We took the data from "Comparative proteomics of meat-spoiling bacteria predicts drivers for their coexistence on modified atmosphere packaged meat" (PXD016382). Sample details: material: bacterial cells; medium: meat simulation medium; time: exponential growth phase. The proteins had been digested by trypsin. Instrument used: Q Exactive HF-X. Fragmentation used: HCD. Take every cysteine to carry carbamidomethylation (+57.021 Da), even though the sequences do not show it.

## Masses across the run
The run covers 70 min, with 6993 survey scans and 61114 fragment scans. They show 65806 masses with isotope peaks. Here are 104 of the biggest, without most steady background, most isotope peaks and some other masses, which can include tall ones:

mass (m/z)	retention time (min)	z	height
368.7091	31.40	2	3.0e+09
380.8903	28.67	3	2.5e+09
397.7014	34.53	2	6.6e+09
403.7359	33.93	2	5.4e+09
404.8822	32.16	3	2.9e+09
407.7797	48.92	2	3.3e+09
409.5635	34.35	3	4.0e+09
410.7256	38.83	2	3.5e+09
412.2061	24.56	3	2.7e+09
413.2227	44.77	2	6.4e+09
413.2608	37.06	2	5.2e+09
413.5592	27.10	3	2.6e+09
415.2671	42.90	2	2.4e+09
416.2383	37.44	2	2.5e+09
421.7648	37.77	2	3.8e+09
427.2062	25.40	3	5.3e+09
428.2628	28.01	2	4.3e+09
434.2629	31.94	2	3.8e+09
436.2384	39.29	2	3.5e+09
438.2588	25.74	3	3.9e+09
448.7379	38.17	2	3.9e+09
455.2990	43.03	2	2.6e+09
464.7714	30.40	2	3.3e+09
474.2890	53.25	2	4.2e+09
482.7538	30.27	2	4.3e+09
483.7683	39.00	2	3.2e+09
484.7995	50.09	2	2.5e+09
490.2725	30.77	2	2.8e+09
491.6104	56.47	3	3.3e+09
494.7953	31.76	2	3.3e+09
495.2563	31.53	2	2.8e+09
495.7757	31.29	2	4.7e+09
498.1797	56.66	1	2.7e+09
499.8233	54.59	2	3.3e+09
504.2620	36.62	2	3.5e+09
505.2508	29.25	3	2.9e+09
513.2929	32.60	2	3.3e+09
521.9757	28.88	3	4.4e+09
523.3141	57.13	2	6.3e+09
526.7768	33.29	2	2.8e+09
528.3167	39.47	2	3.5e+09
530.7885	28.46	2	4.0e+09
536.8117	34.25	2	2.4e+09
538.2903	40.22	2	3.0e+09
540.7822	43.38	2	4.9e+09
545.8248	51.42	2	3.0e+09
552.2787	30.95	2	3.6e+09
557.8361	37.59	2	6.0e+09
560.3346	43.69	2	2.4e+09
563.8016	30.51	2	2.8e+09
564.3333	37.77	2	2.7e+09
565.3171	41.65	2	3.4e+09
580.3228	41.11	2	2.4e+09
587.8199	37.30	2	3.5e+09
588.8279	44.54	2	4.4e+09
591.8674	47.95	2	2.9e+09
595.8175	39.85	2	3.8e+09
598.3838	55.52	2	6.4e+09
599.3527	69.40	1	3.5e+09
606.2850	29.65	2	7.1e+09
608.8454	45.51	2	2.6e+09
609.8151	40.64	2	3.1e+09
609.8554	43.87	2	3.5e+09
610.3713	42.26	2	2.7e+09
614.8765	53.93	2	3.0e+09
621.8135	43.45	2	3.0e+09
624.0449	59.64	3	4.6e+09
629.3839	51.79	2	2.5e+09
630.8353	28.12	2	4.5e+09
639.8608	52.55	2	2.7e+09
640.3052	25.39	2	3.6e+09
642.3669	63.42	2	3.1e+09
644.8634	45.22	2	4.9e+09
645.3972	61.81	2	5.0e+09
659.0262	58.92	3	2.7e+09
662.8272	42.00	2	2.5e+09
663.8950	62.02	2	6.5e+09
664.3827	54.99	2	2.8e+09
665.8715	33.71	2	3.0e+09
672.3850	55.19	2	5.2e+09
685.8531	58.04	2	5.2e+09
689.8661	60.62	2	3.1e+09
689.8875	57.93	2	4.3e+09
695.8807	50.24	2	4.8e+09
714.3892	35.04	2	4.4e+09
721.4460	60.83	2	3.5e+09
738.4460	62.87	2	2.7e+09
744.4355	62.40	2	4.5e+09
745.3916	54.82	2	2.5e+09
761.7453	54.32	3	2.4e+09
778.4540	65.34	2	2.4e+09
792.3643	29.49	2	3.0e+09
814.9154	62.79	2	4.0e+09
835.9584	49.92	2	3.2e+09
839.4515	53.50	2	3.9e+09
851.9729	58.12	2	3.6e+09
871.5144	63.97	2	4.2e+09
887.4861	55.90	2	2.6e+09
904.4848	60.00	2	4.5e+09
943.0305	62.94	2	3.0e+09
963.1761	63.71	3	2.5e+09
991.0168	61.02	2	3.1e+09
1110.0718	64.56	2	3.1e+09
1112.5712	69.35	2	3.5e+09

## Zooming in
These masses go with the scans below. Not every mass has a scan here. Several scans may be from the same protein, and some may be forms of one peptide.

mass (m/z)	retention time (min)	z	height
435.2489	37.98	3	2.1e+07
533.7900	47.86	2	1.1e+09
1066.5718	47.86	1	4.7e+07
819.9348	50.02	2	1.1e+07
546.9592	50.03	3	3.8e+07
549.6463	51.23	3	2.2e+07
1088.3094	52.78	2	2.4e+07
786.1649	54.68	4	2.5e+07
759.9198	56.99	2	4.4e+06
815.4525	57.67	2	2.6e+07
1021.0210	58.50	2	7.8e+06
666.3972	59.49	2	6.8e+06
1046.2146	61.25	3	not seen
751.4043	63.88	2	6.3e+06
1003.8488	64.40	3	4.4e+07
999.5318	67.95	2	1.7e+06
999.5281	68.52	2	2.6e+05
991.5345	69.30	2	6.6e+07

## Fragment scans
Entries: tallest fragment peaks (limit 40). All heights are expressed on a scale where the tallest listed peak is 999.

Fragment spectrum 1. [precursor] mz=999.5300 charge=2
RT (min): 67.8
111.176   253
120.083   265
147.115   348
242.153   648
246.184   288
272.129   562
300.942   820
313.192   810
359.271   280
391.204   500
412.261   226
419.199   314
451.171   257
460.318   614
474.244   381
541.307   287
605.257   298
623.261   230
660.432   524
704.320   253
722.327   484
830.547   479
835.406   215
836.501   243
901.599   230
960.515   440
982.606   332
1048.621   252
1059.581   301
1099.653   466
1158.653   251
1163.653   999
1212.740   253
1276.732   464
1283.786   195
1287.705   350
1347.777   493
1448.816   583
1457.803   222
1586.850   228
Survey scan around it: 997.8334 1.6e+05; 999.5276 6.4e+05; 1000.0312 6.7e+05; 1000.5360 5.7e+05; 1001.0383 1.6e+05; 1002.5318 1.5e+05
Interpreted peaks: 147.115 -> y1 +K | 246.184 -> y2 +V | 359.271 -> y3 +L | 460.318 -> y4 +T | 660.432 -> y6 +SL | 830.547 -> y8 +GL | 1048.621 -> y10 +M[Oxidation]A | 1163.653 -> y11 +D | 1276.732 -> y12 +I | 1347.777 -> y13 +A | 1448.816 -> y14 +T | 272.129 -> b3 +VGD | 419.199 -> b4 +F | 722.327 -> b7 +MTA | 835.406 -> b8 +I | 1099.653 -> y11-64 | 1212.740 -> y12-64 | 704.320 -> b7-18 | 391.204 -> a4 | 451.171 -> int(GDFM) | 120.083 -> immonium F
Assignment: VGDFMTAIDM[Oxidation]AGLSLTLVK - 0.99
Protein: DhaKLM operon coactivator DhaQ (CKN69_02455, A0A4R9CMS6)
Apparently also in the isolation window: IQAVEGIEVVAINDLTDAK (2+, m/z 999.56): 242.153 -> b2 | 313.192 -> b3 | 412.261 -> b4 | 541.307 -> b5 | 960.515 -> y9 | 1059.581 -> y10 | 1158.653 -> y11 | 1457.803 -> y14 | 1586.850 -> y15

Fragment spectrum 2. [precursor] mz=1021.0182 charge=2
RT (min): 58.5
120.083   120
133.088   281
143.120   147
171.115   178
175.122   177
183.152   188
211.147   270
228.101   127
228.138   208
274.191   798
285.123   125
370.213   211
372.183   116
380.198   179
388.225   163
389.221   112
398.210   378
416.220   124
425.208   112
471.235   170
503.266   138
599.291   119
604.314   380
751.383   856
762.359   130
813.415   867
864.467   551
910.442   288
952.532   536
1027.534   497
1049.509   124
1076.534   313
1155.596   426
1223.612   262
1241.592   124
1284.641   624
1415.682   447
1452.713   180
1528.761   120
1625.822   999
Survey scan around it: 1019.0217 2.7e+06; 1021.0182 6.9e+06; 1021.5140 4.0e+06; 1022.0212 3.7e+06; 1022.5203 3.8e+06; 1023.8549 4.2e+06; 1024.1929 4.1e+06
Interpreted peaks: 175.122 -> y1 +R | 274.191 -> y2 +V | 389.221 -> y3 +D | 503.266 -> y4 +N | 604.314 -> y5 +T | 751.383 -> y6 +F | 864.467 -> y7 +I | 1027.534 -> y8 +Y | 1155.596 -> y9 +Q | 1284.641 -> y10 +E | 1415.682 -> y11 +M | 1528.761 -> y12 +L | 1625.822 -> y13 +P | 813.415 -> y13^2+ | 171.115 -> b2 +GL | 228.138 -> b3 +G | 416.220 -> b5 +ST | 398.210 -> b5-18 | 143.120 -> a2 | 388.225 -> a5 | 183.152 -> int(PL-28) | 211.147 -> int(PL) | 471.235 -> int(PLME) | 599.291 -> int(PLMEQ) | 762.359 -> int(PLMEQY) | 120.083 -> immonium F
Assignment: GLGSTPLMEQYIFTNDVR - 0.99
Protein: DhaKLM operon coactivator DhaQ (CKN69_02455, A0A4R9CMS6)

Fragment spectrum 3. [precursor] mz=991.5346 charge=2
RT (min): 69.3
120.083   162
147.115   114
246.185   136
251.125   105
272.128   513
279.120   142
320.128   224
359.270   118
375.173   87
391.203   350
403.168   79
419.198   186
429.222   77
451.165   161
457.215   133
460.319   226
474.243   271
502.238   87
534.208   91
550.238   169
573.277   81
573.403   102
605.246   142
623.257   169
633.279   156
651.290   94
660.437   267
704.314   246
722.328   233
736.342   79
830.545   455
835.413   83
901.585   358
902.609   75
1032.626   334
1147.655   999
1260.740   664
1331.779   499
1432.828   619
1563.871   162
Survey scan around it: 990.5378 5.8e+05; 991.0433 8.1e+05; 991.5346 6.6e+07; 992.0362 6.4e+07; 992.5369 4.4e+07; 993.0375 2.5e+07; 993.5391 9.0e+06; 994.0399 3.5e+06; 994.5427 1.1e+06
Compared with scan 1, the neutral mass is about 15.99 Da lighter. Recurring here: scan 1's b7, b8, y1, y2, y3, y4, y6 and y8. Moved by the same mass: scan 1's y10 to 1032.626, y11 to 1147.655, y12 to 1260.740, y13 to 1331.779, y14 to 1432.828.
Interpreted peaks: 147.115 -> y1 +K | 246.185 -> y2 +V | 359.270 -> y3 +L | 460.319 -> y4 +T | 573.403 -> y5 +L | 660.437 -> y6 +S | 830.545 -> y8 +GL | 901.585 -> y9 +A | 1032.626 -> y10 +M | 1147.655 -> y11 +D | 1260.740 -> y12 +I | 1331.779 -> y13 +A | 1432.828 -> y14 +T | 1563.871 -> y15 +M | 272.128 -> b3 +VGD | 419.198 -> b4 +F | 550.238 -> b5 +M | 651.290 -> b6 +T | 722.328 -> b7 +A | 835.413 -> b8 +I | 633.279 -> b6-18 | 704.314 -> b7-18 | 391.203 -> a4 | 251.125 -> int(FM-28) | 279.120 -> int(FM) | 320.128 -> int(GDF) | 120.083 -> immonium F
Assignment: VGDFMTAIDMAGLSLTLVK - 0.99
Protein: DhaKLM operon coactivator DhaQ (CKN69_02455, A0A4R9CMS6)

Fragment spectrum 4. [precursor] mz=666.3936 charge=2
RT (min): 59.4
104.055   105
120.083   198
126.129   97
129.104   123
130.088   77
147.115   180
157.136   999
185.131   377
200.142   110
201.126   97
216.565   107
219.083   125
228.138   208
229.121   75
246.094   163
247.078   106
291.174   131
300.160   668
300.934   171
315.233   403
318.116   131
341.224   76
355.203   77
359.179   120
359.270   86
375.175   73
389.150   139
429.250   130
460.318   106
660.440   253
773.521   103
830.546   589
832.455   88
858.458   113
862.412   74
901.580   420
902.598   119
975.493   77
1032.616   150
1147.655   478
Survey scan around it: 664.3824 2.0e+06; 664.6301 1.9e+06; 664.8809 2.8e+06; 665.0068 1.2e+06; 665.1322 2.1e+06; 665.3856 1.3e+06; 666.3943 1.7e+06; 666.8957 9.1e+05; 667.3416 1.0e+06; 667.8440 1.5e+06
Compared with scan 3, this peptide measures about 650.28 Da lighter. The peaks in common include that scan's y1, y3, y4, y6, y8, y9, y10 and y11. Moved by the same mass: that scan's b8 to 185.131 (b2 here).
Interpreted peaks: 147.115 -> y1 +K | 359.270 -> y3 +LV | 460.318 -> y4 +T | 660.440 -> y6 +SL | 773.521 -> y7 +L | 830.546 -> y8 +G | 901.580 -> y9 +A | 1032.616 -> y10 +M | 1147.655 -> y11 +D | 185.131 -> b2 +AI | 300.160 -> b3 +D | 129.104 -> y1-18 | 130.088 -> y1-17 | 157.136 -> a2 | 201.126 -> int(LS) | 219.083 -> int(DM-28) | 229.121 -> int(ID) | 247.078 -> int(DM) | 318.116 -> int(DMA) | 104.055 -> immonium M
Assignment: AIDMAGLSLTLVK - 0.99
Protein: DhaKLM operon coactivator DhaQ (CKN69_02455, A0A4R9CMS6)

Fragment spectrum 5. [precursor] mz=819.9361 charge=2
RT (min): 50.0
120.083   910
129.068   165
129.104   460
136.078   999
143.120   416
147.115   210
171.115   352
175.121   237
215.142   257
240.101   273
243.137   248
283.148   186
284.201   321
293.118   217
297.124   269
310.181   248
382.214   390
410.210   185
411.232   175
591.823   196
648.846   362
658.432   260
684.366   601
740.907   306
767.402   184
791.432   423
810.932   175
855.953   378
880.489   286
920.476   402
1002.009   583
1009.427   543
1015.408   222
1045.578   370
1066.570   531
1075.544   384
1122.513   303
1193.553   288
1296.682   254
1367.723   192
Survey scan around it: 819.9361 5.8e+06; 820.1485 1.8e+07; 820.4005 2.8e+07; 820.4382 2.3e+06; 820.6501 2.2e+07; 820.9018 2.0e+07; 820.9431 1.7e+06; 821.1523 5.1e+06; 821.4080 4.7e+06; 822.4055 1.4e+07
Interpreted peaks: 147.115 -> y1 +K | 310.181 -> y2 +Y | 411.232 -> y3 +T | 767.402 -> y6 +ENL | 880.489 -> y7 +L | 1066.570 -> y8 +W | 243.137 -> b2 +LE | 129.104 -> y1-18 | 215.142 -> a2 | 810.932 -> p-18^2+ | 136.078 -> immonium Y
Assignment: LEDSKWLENLTYK - 0.99
Protein: DhaKLM operon coactivator DhaQ (CKN69_02455, A0A4R9CMS6)
Apparently also in the isolation window: EQGIEDNNDLFYEETLAGGHGTNDKELLR (4+, m/z 820.15): 175.121 -> y1 | 658.432 -> y5 | 1015.408 -> b9 | 1045.578 -> y9 | 1296.682 -> y12 | 1367.723 -> y13

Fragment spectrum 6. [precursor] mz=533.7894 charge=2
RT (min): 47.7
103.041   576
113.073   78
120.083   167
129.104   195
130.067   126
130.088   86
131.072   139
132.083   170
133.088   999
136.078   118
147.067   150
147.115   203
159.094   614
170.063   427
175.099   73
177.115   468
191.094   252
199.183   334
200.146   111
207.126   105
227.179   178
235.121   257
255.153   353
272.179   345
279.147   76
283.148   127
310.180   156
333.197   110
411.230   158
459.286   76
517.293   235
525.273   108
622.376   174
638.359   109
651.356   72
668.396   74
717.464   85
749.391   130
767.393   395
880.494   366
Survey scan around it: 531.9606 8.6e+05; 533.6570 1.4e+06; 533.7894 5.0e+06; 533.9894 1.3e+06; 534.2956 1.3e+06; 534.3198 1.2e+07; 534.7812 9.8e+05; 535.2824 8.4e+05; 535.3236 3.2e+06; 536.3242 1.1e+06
Relative to scan 5, the neutral mass is about 572.29 Da lighter. Shared peaks include that scan's y1, y2, y3 and y7.
Interpreted peaks: 147.115 -> y1 +K | 310.180 -> y2 +Y | 411.230 -> y3 +T | 638.359 -> y5 +NL | 880.494 -> y7 +LE | 129.104 -> y1-18 | 130.088 -> y1-17 | 749.391 -> y6-18 | 272.179 -> a2 | 525.273 -> p-17^2+ | 136.078 -> immonium Y | 159.094 -> immonium W
Assignment: WLENLTYK - 0.99
Protein: DhaKLM operon coactivator DhaQ (CKN69_02455, A0A4R9CMS6)

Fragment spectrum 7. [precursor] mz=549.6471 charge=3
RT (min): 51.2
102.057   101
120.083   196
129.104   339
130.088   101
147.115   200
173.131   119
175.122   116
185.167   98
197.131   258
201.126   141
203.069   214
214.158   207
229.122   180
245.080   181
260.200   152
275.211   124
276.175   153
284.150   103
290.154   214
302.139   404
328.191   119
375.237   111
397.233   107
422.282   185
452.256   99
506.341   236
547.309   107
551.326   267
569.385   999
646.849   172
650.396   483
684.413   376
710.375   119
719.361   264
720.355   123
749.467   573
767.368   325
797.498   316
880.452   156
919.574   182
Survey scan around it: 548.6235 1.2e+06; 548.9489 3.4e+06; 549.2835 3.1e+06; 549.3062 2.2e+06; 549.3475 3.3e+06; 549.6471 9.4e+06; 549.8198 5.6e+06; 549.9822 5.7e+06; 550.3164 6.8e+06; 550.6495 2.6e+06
Interpreted peaks: 147.115 -> y1 +K | 275.211 -> y2 +K | 422.282 -> y3 +F | 551.326 -> y4 +E | 650.396 -> y5 +V | 749.467 -> y6 +V | 375.237 -> y6^2+ | 919.574 -> y8 +GI | 646.849 -> y11^2+ +DEE | 129.104 -> y1-18 | 130.088 -> y1-17 | 452.256 -> b4-18 | 767.368 -> b7-18 | 880.452 -> b8-18 | 214.158 -> a2 | 328.191 -> int(VVE) | 102.057 -> immonium E | 120.083 -> immonium F
Assignment: QLLDEEGIVVEFKK - 0.99
Protein: DhaKLM operon coactivator DhaQ (CKN69_02455, A0A4R9CMS6)

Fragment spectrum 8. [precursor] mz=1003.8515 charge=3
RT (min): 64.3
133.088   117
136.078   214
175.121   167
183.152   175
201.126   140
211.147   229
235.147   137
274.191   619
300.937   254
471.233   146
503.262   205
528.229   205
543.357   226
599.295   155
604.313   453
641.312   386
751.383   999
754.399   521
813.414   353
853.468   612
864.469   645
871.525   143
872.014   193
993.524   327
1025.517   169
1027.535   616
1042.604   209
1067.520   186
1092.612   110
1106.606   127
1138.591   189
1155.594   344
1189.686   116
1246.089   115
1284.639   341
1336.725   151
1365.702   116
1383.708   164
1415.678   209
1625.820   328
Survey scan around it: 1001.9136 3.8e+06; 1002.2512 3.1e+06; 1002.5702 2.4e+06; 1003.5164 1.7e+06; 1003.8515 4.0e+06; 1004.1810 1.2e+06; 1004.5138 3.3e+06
Interpreted peaks: 175.121 -> y1 +R | 274.191 -> y2 +V | 503.262 -> y4 +ND | 604.313 -> y5 +T | 751.383 -> y6 +F | 864.469 -> y7 +I | 1027.535 -> y8 +Y | 1155.594 -> y9 +Q | 1284.639 -> y10 +E | 1415.678 -> y11 +M | 1625.820 -> y13 +PL | 813.414 -> y13^2+ | 528.229 -> b5 | 641.312 -> b6 +L | 754.399 -> b7 +L | 853.468 -> b8 +V | 1025.517 -> b10 +N[Deamidated]G | 1383.708 -> b14 | 1365.702 -> b14-18 | 183.152 -> int(PL-28) | 211.147 -> int(PL) | 471.233 -> int(PLME) | 599.295 -> int(PLMEQ) | 136.078 -> immonium Y
Assignment: GDHFALLVN[Deamidated]GLGSTPLMEQYIFTNDVR at M+1 - 0.90
Protein: DhaKLM operon coactivator DhaQ (CKN69_02455, A0A4R9CMS6)

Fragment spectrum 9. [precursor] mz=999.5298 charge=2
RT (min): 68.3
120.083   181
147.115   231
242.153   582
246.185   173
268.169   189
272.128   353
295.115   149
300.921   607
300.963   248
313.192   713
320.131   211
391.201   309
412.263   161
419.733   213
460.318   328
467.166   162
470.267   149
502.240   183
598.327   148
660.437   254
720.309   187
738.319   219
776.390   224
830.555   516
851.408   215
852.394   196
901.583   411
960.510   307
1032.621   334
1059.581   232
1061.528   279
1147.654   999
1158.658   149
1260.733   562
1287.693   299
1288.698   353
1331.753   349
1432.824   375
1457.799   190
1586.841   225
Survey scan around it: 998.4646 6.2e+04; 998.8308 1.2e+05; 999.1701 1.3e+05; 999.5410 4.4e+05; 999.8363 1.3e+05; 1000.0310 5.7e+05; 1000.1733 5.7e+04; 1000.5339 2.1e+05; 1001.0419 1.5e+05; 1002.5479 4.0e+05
Same precursor as scan 1. A modification may sit on another residue here, which would move the fragments between the two sites. Shared peaks include that scan's b3, y1, y2, y4 and y6.
Interpreted peaks: 147.115 -> y1 +K | 246.185 -> y2 +V | 460.318 -> y4 +TL | 660.437 -> y6 +SL | 901.583 -> y9 +AGL | 1032.621 -> y10 +M | 1147.654 -> y11 +D | 1260.733 -> y12 +I | 1432.824 -> y14 +TA | 272.128 -> b3 +VGD | 738.319 -> b7 | 851.408 -> b8 +I | 720.309 -> b7-18 | 295.115 -> int(FM[Oxidation]) | 320.131 -> int(GDF) | 467.166 -> int(GDFM[Oxidation]) | 120.083 -> immonium F
Assignment: VGDFM[Oxidation]TAIDMAGLSLTLVK - 0.99
Protein: DhaKLM operon coactivator DhaQ (CKN69_02455, A0A4R9CMS6)
Apparently also in the isolation window: IQAVEGIEVVAINDLTDAK (2+, m/z 999.56): 242.153 -> b2 | 313.192 -> b3 | 412.263 -> b4 | 598.327 -> b6 | 776.390 -> y7 | 960.510 -> y9 | 1059.581 -> y10 | 1287.693 -> y12 | 1457.799 -> y14 | 1586.841 -> y15

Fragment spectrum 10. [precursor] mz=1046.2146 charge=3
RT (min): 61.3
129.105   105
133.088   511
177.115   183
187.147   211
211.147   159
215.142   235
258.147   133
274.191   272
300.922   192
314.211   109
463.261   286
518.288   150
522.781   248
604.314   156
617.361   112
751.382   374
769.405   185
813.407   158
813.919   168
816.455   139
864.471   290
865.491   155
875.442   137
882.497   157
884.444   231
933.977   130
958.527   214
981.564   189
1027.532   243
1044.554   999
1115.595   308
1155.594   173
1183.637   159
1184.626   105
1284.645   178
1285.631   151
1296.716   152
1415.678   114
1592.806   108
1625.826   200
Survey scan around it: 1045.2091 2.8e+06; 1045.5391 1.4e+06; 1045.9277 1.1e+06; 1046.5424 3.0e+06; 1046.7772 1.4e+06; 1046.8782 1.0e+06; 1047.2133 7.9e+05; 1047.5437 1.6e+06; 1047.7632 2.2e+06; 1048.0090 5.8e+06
Compared with scan 2, the neutral mass is about 1095.60 Da heavier. Shared peaks include scan 2's y6, y7, y8, y9, y10, y11, y13 and y13^2+.
Interpreted peaks: 274.191 -> y2 +VR | 604.314 -> y5 +TND | 751.382 -> y6 +F | 864.471 -> y7 +I | 1027.532 -> y8 +Y | 1155.594 -> y9 +Q | 1284.645 -> y10 +E | 1415.678 -> y11 +M | 1625.826 -> y13 +PL | 813.407 -> y13^2+ | 769.405 -> b7 | 882.497 -> b8 +L | 981.564 -> b9 +V | 1184.626 -> b22-18^2+ | 258.147 -> int(LGS)
Assignment: KGDHFALLVN[Deamidated]GLGSTPLMEQYIFTNDVR - 0.70 / KGDHFALLVNGLGSTPLMEQYIFTNDVR at M+1 - 0.10 / anything else - 0.20
Protein: DhaKLM operon coactivator DhaQ (CKN69_02455, A0A4R9CMS6), if the peptide is right

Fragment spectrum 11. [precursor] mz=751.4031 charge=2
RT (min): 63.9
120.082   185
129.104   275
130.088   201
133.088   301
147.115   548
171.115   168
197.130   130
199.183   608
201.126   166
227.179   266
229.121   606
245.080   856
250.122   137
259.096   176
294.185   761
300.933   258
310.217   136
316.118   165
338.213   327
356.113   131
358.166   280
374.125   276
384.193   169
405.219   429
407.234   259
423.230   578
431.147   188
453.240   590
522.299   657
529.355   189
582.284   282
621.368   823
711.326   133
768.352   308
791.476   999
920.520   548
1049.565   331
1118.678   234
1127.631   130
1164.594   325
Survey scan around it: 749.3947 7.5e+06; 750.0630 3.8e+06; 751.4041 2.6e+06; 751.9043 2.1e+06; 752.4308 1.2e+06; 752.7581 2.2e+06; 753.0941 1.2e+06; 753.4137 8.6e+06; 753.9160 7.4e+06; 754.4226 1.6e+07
Interpreted peaks: 147.115 -> y1 +K | 294.185 -> y2 +F | 423.230 -> y3 +E | 522.299 -> y4 +V | 621.368 -> y5 +V | 791.476 -> y7 +GI | 920.520 -> y8 +E | 1049.565 -> y9 +E | 1164.594 -> y10 +D | 338.213 -> b3 +[Gln->pyro-Glu]-QLL | 453.240 -> b4 +D | 582.284 -> b5 +E | 711.326 -> b6 +E | 768.352 -> b7 +G | 129.104 -> y1-18 | 130.088 -> y1-17 | 405.219 -> y3-18 | 197.130 -> a2 | 310.217 -> a3 | 171.115 -> int(GI) | 199.183 -> int(LL-28) | 201.126 -> int(LD-28) | 227.179 -> int(LL) | 229.121 -> int(LD) | 245.080 -> int(DE) | 259.096 -> int(EE) | 316.118 -> int(EEG) | 356.113 -> int(DEE-18) | 358.166 -> int(LDE) | 374.125 -> int(DEE) | 431.147 -> int(DEEG) | 120.082 -> immonium F
Assignment: [Gln->pyro-Glu]-QLLDEEGIVVEFK - 0.99
Protein: DhaKLM operon coactivator DhaQ (CKN69_02455, A0A4R9CMS6)

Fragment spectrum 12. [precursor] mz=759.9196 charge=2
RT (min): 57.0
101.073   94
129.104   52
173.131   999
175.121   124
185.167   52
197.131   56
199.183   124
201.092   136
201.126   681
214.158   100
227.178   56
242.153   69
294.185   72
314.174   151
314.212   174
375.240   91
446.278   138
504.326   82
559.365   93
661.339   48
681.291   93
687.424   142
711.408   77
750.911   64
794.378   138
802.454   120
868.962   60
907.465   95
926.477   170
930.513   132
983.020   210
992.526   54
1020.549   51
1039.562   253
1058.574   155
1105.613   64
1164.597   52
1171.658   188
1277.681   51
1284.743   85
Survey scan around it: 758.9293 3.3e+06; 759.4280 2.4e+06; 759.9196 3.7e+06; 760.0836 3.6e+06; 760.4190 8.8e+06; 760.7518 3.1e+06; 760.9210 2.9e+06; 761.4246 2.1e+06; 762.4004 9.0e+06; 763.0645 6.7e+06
Interpreted peaks: 294.185 -> y2 +FK | 1164.597 -> y10 | 1277.681 -> y11 +L | 242.153 -> b2 +QL | 101.073 -> a1 | 214.158 -> a2 | 750.911 -> p-18^2+
Assignment: QLLDEEGIVVEFK - 0.90
Protein: DhaKLM operon coactivator DhaQ (CKN69_02455, A0A4R9CMS6)

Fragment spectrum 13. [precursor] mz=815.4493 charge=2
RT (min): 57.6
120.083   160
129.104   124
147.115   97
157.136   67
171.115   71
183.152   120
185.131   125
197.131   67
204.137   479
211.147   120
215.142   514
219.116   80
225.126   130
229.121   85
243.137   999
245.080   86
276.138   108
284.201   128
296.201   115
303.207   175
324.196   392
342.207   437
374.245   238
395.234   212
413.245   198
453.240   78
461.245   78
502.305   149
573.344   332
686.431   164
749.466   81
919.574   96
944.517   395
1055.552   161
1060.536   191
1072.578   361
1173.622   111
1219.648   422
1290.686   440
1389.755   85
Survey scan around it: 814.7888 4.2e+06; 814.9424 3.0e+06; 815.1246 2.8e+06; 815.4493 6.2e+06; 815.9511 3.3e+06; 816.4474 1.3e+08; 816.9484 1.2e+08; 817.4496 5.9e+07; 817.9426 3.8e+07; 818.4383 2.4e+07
Compared with scan 7, the neutral mass is about 17.04 Da lighter. The peaks in common include that scan's y1, y6 and y8.
Interpreted peaks: 147.115 -> y1 +K | 749.466 -> y6 | 919.574 -> y8 +GI | 225.126 -> b2 +[Gln->pyro-Glu]-QL | 453.240 -> b4 +LD | 129.104 -> y1-18 | 197.131 -> a2 | 120.083 -> immonium F
Assignment: [Gln->pyro-Glu]-QLLDEEGIVVEFKK - 0.90
Protein: DhaKLM operon coactivator DhaQ (CKN69_02455, A0A4R9CMS6)

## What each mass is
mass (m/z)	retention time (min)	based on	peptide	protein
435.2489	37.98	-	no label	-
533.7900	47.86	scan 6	WLENLTYK	DhaKLM operon coactivator DhaQ (A0A4R9CMS6)
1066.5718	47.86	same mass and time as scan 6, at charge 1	WLENLTYK	DhaKLM operon coactivator DhaQ (A0A4R9CMS6)
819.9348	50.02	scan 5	LEDSKWLENLTYK	DhaKLM operon coactivator DhaQ (A0A4R9CMS6)
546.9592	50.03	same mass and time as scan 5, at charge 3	LEDSKWLENLTYK	DhaKLM operon coactivator DhaQ (A0A4R9CMS6)
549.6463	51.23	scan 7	QLLDEEGIVVEFKK	DhaKLM operon coactivator DhaQ (A0A4R9CMS6)
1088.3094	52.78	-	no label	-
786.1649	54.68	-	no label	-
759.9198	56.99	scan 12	QLLDEEGIVVEFK	DhaKLM operon coactivator DhaQ (A0A4R9CMS6)
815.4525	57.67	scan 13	[Gln->pyro-Glu]-QLLDEEGIVVEFKK	DhaKLM operon coactivator DhaQ (A0A4R9CMS6)
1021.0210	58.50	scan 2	GLGSTPLMEQYIFTNDVR	DhaKLM operon coactivator DhaQ (A0A4R9CMS6)
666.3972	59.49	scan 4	AIDMAGLSLTLVK	DhaKLM operon coactivator DhaQ (A0A4R9CMS6)
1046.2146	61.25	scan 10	KGDHFALLVN[Deamidated]GLGSTPLMEQYIFTNDVR (uncertain)	DhaKLM operon coactivator DhaQ (A0A4R9CMS6), if the peptide is right
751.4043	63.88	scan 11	[Gln->pyro-Glu]-QLLDEEGIVVEFK	DhaKLM operon coactivator DhaQ (A0A4R9CMS6)
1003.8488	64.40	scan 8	GDHFALLVN[Deamidated]GLGSTPLMEQYIFTNDVR at M+1	DhaKLM operon coactivator DhaQ (A0A4R9CMS6)
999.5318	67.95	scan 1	VGDFMTAIDM[Oxidation]AGLSLTLVK	DhaKLM operon coactivator DhaQ (A0A4R9CMS6)
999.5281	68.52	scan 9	VGDFM[Oxidation]TAIDMAGLSLTLVK	DhaKLM operon coactivator DhaQ (A0A4R9CMS6)
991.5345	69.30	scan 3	VGDFMTAIDMAGLSLTLVK	DhaKLM operon coactivator DhaQ (A0A4R9CMS6)

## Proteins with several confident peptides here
- Scans 1, 2, 3, 4, 5, 6, 7, 8, 9, 11, 12 and 13: 8 peptides of DhaKLM operon coactivator DhaQ (CKN69_02455, A0A4R9CMS6). These scans cover residues 251-323 of its 329 residues. Scan 10 may belong here too.